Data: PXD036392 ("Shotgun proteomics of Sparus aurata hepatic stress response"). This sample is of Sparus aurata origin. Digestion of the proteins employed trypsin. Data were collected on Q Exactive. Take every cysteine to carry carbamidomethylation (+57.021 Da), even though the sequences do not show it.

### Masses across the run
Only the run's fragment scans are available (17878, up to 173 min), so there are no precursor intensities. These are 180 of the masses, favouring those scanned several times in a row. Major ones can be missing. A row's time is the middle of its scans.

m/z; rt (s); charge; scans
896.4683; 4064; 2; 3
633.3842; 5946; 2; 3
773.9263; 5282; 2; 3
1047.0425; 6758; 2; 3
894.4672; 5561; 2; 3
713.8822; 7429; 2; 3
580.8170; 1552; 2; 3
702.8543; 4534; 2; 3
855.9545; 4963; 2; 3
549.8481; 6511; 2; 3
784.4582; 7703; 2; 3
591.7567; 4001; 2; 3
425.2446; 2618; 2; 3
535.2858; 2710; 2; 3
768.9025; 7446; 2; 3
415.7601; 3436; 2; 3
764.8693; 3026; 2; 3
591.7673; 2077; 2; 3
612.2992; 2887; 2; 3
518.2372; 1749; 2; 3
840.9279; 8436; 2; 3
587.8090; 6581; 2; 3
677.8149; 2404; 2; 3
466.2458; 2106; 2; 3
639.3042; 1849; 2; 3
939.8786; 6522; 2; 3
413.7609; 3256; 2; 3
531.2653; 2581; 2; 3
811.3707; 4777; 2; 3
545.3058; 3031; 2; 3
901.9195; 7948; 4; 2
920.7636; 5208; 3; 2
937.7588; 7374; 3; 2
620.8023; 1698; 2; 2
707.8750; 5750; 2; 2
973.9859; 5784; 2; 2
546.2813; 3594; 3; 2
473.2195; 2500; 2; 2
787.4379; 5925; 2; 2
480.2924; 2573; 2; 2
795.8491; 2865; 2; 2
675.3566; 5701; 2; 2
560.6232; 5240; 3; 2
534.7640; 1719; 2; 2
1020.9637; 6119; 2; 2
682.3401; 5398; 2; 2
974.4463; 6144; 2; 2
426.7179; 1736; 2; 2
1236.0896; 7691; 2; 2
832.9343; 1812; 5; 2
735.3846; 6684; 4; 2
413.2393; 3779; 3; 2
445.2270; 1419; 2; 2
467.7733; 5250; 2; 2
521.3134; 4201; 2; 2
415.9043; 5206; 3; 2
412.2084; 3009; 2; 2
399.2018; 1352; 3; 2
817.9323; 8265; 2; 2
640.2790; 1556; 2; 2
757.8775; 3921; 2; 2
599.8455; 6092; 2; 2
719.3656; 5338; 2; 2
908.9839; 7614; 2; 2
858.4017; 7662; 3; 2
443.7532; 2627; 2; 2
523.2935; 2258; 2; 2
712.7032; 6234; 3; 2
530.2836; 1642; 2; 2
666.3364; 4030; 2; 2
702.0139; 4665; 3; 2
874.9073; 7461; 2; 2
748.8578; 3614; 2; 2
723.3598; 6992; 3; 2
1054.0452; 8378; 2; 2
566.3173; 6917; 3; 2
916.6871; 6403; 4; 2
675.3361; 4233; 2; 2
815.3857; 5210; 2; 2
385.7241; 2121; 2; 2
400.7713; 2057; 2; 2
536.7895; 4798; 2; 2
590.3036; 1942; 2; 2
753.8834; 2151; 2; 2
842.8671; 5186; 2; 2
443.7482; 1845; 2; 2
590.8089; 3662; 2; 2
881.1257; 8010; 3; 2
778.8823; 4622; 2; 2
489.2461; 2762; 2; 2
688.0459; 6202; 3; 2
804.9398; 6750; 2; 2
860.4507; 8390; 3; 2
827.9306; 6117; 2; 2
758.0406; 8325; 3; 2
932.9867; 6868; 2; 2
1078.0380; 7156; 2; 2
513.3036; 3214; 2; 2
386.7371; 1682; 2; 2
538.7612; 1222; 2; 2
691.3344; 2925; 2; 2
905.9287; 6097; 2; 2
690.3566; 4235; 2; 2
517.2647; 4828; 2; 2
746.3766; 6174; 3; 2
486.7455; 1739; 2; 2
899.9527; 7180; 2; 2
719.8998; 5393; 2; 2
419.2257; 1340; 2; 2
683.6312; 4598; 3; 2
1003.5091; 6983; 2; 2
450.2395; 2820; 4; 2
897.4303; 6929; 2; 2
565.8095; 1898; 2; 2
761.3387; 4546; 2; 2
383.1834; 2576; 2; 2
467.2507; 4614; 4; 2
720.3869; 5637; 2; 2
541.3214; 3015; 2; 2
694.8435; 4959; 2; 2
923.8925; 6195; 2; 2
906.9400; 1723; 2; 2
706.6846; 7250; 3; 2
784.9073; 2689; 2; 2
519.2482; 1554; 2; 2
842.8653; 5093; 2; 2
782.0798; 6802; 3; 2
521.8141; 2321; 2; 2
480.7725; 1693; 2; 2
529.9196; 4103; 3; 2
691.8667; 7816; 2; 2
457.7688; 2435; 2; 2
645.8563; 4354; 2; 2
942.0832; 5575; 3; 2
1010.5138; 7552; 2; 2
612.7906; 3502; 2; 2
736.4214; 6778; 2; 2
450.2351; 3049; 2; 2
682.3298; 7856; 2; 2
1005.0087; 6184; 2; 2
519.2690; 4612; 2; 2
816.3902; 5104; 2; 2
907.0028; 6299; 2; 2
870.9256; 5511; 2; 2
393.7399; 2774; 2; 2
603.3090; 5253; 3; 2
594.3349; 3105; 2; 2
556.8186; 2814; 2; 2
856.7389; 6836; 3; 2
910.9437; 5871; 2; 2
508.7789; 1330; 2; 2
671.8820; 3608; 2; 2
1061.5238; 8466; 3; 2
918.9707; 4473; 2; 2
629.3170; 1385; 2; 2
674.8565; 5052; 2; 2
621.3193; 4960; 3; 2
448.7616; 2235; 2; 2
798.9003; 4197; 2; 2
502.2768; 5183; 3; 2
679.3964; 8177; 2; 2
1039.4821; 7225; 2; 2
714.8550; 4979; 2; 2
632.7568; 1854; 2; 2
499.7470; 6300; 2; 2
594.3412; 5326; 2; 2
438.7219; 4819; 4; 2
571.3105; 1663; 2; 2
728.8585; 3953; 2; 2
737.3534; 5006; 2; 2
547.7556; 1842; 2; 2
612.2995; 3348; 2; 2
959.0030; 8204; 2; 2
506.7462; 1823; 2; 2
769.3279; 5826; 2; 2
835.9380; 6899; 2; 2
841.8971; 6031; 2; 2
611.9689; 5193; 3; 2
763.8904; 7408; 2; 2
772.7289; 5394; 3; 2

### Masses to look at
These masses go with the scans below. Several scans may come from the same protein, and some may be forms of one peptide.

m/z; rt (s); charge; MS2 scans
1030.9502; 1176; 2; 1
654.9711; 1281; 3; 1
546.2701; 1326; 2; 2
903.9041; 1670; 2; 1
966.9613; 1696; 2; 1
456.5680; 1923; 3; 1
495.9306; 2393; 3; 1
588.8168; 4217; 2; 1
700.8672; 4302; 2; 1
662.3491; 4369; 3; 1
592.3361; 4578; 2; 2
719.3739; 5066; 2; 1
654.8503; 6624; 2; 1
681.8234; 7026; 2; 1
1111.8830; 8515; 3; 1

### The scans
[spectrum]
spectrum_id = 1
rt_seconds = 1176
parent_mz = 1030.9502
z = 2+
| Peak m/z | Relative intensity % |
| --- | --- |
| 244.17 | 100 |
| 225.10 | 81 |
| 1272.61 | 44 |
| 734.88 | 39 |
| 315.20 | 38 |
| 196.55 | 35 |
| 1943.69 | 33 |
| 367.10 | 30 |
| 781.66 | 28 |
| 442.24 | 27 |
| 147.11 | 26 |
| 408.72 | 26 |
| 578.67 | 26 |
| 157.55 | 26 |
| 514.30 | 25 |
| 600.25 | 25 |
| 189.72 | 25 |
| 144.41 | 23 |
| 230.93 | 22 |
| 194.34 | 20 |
Interpretation: SHTGGSM(ox)DGTANSNVDQAAPK
Certainty: 90%
Runners-up: none
From: N-myc downstream regulated 1a (NDRG1, A0A671YEM3)
Assigned peaks: 147.11 [y1]; 225.10 [b2]; 244.17 [y2]; 315.20 [y3]; 514.30 [y5]; 1272.61 [y13]

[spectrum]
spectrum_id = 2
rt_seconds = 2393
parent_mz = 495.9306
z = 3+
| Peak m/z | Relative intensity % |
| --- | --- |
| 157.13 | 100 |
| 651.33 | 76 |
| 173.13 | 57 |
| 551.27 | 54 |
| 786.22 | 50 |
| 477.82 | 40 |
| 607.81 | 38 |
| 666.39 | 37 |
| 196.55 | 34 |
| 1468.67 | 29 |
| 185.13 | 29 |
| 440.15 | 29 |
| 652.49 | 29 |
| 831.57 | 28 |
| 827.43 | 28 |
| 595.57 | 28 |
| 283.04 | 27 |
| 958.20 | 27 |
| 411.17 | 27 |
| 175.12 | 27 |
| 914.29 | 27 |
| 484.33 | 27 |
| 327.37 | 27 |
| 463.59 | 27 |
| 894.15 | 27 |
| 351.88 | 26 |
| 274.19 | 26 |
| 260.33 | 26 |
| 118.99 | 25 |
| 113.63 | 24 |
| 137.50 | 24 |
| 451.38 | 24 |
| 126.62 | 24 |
Interpretation: ALSLNEENLGNRR
Certainty: 90%
Runners-up: none
From: Eukaryotic translation initiation factor 4B (EIF4B, A0A671XHA2)
Assigned peaks: 157.13 [a2]; 175.12 [y1]; 185.13 [b2]; 551.27 [y9^2]; 607.81 [y10^2]; 651.33 [y11^2]

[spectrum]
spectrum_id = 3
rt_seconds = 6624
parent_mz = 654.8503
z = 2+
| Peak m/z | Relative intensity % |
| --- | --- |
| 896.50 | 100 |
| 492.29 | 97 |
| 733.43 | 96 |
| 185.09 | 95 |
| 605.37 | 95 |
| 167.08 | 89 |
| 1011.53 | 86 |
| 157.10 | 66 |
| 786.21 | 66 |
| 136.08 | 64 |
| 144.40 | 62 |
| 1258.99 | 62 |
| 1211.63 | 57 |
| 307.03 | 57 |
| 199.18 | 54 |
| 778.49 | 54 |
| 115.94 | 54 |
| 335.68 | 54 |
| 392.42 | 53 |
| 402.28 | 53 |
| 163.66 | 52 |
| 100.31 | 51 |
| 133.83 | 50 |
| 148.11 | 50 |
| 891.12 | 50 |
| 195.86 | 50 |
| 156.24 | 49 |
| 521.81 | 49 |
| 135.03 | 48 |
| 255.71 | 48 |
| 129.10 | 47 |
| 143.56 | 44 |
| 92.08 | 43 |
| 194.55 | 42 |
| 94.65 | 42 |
Interpretation: PSLDYQLGFIR
Certainty: 99%
Runners-up: none
From: Cytochrome P450 2J6-like (LOC115591998, A0A671W4Q3)
Assigned peaks: 136.08 [Y immonium]; 157.10 [a2]; 167.08 [b2-H2O]; 185.09 [b2]; 492.29 [y4]; 605.37 [y5]; 733.43 [y6]; 896.50 [y7]; 1011.53 [y8]; 1211.63 [y10]

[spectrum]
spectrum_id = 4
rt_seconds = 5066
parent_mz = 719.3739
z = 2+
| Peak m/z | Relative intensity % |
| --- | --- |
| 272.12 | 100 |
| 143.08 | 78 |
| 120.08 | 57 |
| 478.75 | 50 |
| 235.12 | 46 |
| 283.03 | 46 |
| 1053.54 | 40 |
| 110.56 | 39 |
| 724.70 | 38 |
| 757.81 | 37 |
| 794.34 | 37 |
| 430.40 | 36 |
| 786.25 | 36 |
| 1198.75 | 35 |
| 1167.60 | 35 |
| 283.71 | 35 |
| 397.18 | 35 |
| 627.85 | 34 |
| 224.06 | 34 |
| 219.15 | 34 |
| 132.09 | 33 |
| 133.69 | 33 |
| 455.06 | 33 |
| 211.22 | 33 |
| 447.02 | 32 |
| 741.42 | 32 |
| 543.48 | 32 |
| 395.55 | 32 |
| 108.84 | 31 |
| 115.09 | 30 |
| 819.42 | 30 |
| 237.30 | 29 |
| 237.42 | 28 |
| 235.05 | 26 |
Interpretation: AAELPHMDIEALK
Certainty: 90%
Runners-up: none
From: Ribosomal protein (RPL10A, A0A671YH18)
Assigned peaks: 115.09 [a2]; 143.08 [b2]; 272.12 [b3]; 478.75 [y8^2]; 819.42 [y7]; 1053.54 [y9]

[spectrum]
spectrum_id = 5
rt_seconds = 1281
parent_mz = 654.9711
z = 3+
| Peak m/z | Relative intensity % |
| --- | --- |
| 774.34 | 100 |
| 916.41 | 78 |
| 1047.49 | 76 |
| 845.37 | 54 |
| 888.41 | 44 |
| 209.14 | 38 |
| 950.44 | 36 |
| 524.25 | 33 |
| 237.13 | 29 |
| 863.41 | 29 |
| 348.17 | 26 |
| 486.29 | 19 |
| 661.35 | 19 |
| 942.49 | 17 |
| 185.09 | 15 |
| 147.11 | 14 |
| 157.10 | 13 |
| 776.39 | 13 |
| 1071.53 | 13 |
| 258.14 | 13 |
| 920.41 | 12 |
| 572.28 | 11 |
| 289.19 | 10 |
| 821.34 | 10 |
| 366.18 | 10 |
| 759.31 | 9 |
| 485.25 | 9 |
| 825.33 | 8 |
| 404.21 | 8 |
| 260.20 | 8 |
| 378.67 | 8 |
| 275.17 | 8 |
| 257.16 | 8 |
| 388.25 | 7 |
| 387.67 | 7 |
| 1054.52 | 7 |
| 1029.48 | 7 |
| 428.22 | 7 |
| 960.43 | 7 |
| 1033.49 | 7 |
Interpretation: RAEAGSSDAAPSSDGSLDAAK
Certainty: 99%
Runners-up: none
From: General vesicular transport factor p115 (USO1, A0A671WUZ8)
Assigned peaks: 147.11 [y1]; 157.10 [int(PS-CO)]; 185.09 [int(PS)]; 258.14 [int(GSL)]; 289.19 [y3]; 378.67 [b8-H2O^2]; 387.67 [b8^2]; 404.21 [y4]; 428.22 [b4]; 485.25 [b5]; 524.25 [y11^2]; 572.28 [b6]; 661.35 [y7]; 774.34 [b8]; 845.37 [b9]; 863.41 [y9]; 888.41 [a10]; 916.41 [b10]; 950.44 [y10]; 1029.48 [y11-H2O]; 1047.49 [y11]
Probably co-isolated: HVEPDNEVIQK (2+), giving 237.13 [b2]; 275.17 [y2]; 366.18 [b3]; 388.25 [y3]; 821.34 [b7]; 920.41 [b8]; 942.49 [y8]; 1033.49 [b9]; 1071.53 [y9]

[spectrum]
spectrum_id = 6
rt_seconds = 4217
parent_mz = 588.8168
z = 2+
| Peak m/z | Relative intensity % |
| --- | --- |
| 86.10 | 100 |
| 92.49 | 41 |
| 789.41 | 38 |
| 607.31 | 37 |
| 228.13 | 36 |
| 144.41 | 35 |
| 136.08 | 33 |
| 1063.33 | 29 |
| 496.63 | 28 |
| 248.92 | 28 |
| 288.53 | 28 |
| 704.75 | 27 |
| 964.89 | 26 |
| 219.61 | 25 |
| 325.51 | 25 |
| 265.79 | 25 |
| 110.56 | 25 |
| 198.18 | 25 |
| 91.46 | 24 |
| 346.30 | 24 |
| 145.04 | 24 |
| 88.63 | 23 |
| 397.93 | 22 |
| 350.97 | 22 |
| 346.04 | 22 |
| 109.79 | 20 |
Interpretation: INLTQPDFTK
Certainty: 60%
Runners-up: none of these (confidence 40%)
From: Unconventional myosin-Id (MYO1D, A0A671XFR3), if the peptide is right
Assigned peaks: 86.10 [L/I immonium]; 228.13 [b2]; 607.31 [y5]

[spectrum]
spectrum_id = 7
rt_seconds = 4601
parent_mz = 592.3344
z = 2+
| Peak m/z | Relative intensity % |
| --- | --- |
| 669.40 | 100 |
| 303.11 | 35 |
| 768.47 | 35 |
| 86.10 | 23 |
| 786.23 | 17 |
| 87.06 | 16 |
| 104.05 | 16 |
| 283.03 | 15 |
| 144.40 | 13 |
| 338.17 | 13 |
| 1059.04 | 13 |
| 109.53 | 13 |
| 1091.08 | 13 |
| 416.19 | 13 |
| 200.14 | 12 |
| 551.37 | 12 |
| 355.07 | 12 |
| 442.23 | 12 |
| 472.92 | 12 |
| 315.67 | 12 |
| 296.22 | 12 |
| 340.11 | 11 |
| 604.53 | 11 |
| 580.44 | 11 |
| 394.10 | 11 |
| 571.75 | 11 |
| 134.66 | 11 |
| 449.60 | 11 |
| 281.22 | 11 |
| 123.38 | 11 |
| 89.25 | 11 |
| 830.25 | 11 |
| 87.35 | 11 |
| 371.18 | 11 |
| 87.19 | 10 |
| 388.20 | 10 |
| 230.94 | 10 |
Interpretation: MGNIVPLNVAR
Certainty: 90%
Runners-up: none
From: a variant or close relative of Cytochrome P450 2J6-like (LOC115591998, A0A671W4Q3)
Assigned peaks: 86.10 [L/I immonium]; 87.06 [N immonium]; 104.05 [M immonium]; 303.11 [b3]; 388.20 [a4]; 416.19 [b4]; 442.23 [y4-NH3]; 669.40 [y6]; 768.47 [y7]

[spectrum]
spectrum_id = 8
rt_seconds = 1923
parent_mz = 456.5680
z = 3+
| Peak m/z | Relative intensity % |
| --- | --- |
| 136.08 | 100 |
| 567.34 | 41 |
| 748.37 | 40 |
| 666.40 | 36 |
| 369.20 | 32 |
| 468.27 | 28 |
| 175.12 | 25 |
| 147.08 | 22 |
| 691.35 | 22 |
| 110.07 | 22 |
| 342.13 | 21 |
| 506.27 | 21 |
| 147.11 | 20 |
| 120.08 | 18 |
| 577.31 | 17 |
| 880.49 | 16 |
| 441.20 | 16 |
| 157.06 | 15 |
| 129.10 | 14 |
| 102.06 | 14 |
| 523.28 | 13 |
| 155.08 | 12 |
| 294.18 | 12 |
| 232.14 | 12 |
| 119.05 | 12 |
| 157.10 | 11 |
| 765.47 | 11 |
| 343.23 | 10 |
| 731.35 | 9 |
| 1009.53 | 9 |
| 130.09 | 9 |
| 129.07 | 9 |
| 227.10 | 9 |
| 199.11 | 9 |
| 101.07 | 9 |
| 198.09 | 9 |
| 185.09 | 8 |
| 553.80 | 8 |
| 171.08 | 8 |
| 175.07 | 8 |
Interpretation: SSSPEDVVVVHGR
Certainty: 99%
Runners-up: none
From: Acetyl-CoA acyltransferase 1 (ACAA1, A0A671VMM4)
Assigned peaks: 102.06 [E immonium]; 110.07 [H immonium]; 147.08 [a2]; 157.06 [b2-H2O]; 175.07 [b2]; 175.12 [y1]; 232.14 [y2]; 342.13 [int(PED)]; 369.20 [y3]; 441.20 [int(PEDV)]; 468.27 [y4]; 553.80 [y10^2]; 567.34 [y5]; 666.40 [y6]; 765.47 [y7]; 880.49 [y8]; 1009.53 [y9]

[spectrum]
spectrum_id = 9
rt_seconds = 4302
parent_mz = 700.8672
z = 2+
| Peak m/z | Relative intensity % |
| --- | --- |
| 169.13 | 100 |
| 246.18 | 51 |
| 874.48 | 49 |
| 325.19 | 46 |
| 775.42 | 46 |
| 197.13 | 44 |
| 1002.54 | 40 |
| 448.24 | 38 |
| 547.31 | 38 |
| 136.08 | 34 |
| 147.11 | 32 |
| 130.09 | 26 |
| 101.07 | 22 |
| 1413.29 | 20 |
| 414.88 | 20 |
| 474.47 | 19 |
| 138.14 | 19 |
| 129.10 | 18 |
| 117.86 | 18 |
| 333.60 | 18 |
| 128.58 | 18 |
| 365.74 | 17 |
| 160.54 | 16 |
Interpretation: DSPVQVEVVSDVK
Certainty: 99%
Runners-up: none
From: Zgc:152830 (zgc:152830, A0A671U9K6)
Assigned peaks: 101.07 [Q immonium]; 129.10 [y1-H2O]; 130.09 [y1-NH3]; 147.11 [y1]; 169.13 [int(PV-CO)]; 197.13 [int(PV)]; 246.18 [y2]; 325.19 [int(PVQ)]; 448.24 [y4]; 547.31 [y5]; 775.42 [y7]; 874.48 [y8]; 1002.54 [y9]

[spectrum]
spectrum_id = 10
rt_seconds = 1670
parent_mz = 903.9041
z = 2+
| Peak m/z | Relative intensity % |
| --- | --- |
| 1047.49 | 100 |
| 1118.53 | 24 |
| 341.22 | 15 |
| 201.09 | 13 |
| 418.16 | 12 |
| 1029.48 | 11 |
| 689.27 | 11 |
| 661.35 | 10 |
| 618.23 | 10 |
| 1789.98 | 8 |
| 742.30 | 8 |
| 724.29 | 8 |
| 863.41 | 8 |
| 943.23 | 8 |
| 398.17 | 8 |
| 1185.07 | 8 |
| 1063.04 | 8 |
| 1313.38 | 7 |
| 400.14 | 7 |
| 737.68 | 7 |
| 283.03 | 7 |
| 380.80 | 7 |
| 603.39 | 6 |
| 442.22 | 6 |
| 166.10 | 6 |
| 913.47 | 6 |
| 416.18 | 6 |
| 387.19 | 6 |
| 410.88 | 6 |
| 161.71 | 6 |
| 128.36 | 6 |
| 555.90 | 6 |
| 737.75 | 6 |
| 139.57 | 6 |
Relative to scan 5, the neutral mass is about 156.10 Da lighter. The peaks in common include that scan's y7, y9 and y11. Shifted by that mass: scan 5's b6 to 416.18 (b5 here), b8 to 618.23 (b7 here), b9 to 689.27 (b8 here).
Interpretation: AEAGSSDAAPSSDGSLDAAK
Certainty: 90%
Runners-up: none
From: General vesicular transport factor p115 (USO1, A0A671WUZ8)
Assigned peaks: 201.09 [b2]; 387.19 [y4-NH3]; 398.17 [b5-H2O]; 416.18 [b5]; 618.23 [b7]; 661.35 [y7]; 689.27 [b8]; 742.30 [b9-H2O]; 863.41 [y9]; 1029.48 [y11-H2O]; 1047.49 [y11]; 1118.53 [y12]

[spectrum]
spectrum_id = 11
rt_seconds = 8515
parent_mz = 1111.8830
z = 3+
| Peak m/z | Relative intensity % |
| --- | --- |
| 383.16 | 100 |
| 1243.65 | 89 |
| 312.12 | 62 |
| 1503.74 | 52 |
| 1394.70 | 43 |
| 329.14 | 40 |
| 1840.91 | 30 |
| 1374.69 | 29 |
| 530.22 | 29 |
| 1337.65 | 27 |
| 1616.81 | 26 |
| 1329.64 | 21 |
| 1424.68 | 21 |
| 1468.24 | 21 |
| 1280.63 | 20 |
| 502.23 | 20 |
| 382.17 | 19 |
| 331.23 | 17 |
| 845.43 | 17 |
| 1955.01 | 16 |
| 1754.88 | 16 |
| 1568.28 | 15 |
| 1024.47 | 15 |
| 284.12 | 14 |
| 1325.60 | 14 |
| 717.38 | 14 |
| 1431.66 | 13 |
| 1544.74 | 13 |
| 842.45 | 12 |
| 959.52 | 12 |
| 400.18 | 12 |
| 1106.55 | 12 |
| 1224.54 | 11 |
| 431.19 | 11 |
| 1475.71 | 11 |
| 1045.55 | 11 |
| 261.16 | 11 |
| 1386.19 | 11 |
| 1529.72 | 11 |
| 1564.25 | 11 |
Interpretation: QAEAFLNSQEYVLSHIEMPTSLQGAEEAIK
Certainty: 90%
Runners-up: none
From: Spectrin beta chain (SPTBN2, A0A671YL93)
Assigned peaks: 261.16 [int(FL)]; 312.12 [b3-NH3]; 329.14 [b3]; 331.23 [y3]; 382.17 [b4-H2O]; 383.16 [b4-NH3]; 400.18 [b4]; 530.22 [b5-NH3]; 717.38 [y7]; 845.43 [y8]; 1045.55 [y10]; 1243.65 [y12]; 1280.63 [y23^2]; 1337.65 [b24^2]; 1374.69 [y13]; 1475.71 [b13-H2O]; 1503.74 [y14]; 1616.81 [y15]; 1840.91 [y17]

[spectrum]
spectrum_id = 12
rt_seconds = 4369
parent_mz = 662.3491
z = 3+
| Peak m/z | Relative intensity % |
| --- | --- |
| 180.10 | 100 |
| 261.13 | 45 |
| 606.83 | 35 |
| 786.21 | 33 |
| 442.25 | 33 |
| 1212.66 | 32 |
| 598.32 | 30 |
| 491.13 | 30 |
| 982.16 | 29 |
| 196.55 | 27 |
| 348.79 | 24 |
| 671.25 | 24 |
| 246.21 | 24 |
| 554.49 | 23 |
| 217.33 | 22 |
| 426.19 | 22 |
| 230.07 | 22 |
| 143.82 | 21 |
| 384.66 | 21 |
Interpretation: unidentified

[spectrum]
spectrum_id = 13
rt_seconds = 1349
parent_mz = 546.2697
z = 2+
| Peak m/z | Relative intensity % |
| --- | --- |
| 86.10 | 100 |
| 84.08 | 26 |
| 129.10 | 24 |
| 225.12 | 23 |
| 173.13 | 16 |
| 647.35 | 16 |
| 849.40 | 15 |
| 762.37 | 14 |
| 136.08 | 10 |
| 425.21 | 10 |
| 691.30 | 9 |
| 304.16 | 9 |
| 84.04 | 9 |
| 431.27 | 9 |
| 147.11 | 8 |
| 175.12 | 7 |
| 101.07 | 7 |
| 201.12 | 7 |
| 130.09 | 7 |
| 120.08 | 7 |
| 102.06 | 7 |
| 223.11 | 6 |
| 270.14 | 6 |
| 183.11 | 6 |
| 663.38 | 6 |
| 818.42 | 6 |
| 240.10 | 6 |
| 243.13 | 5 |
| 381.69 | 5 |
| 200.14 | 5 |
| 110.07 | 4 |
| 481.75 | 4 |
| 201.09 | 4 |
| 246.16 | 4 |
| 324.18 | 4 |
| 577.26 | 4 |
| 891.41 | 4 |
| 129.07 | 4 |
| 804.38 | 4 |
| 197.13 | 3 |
Interpretation: LSSINSADER
Certainty: 99%
Runners-up: none
From: Eukaryotic translation initiation factor 4B (EIF4B, A0A671XHA2)
Assigned peaks: 84.04 [E-H2O immonium]; 86.10 [L/I immonium]; 102.06 [E immonium]; 173.13 [a2]; 175.12 [y1]; 183.11 [b2-H2O]; 201.12 [b2]; 270.14 [b3-H2O]; 304.16 [y2]; 577.26 [y5]; 691.30 [y6]; 804.38 [y7]; 891.41 [y8]

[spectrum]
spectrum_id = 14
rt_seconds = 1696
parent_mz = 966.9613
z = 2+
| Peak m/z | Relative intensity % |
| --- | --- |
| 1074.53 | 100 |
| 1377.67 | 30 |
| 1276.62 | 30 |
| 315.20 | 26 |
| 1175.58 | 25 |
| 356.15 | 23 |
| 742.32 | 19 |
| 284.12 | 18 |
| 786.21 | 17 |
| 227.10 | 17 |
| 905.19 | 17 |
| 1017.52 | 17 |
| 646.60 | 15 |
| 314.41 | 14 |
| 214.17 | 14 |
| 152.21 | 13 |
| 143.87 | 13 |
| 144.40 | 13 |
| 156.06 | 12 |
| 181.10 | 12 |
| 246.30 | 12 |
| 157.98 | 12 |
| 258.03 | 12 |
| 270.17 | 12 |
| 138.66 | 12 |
Interpretation: unknown

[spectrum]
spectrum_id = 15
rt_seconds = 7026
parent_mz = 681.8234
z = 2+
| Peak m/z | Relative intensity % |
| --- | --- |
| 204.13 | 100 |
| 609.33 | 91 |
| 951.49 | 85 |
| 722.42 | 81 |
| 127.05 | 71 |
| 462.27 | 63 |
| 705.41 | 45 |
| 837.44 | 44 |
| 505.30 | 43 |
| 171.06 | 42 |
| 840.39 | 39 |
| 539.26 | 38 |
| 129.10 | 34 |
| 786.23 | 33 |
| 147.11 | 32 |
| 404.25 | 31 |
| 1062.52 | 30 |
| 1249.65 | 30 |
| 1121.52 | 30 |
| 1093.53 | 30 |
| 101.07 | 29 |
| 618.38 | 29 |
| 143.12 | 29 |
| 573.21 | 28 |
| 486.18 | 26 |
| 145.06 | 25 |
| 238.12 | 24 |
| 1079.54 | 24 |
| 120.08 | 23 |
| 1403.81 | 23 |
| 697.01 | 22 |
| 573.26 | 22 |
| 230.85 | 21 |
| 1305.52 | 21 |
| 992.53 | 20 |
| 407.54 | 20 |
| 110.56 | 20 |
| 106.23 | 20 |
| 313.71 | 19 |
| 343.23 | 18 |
Interpretation: not identified

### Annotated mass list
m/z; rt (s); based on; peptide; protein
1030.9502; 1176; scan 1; SHTGGSM(ox)DGTANSNVDQAAPK; NDRG1
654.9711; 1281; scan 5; RAEAGSSDAAPSSDGSLDAAK; USO1
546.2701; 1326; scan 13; LSSINSADER; EIF4B
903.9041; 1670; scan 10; AEAGSSDAAPSSDGSLDAAK; USO1
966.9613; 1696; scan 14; no label; -
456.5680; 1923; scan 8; SSSPEDVVVVHGR; ACAA1
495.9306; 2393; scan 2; ALSLNEENLGNRR; EIF4B
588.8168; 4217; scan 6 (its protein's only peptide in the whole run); INLTQPDFTK (uncertain); MYO1D, if the peptide is right (rests on one peptide)
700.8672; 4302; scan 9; DSPVQVEVVSDVK; Zgc:152830 (A0A671U9K6)
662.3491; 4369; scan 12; no label; -
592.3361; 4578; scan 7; MGNIVPLNVAR; a variant or close relative of Cytochrome P450 2J6-like (A0A671W4Q3)
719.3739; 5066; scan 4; AAELPHMDIEALK; RPL10A
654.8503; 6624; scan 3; PSLDYQLGFIR; Cytochrome P450 2J6-like (A0A671W4Q3)
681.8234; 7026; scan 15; no label; -
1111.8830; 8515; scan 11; QAEAFLNSQEYVLSHIEMPTSLQGAEEAIK; SPTBN2

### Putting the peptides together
- Scans 2 and 13: 2 peptides of Eukaryotic translation initiation factor 4B (EIF4B, A0A671XHA2). These scans cover residues 155-167 and 541-550 of its 647 residues.
- Scans 3 and 7: 2 peptides of Cytochrome P450 2J6-like (LOC115591998, A0A671W4Q3) or of its close relatives.
- Scans 5 and 10: 2 peptides of General vesicular transport factor p115 (USO1, A0A671WUZ8). These scans cover residues 838-858 of its 980 residues.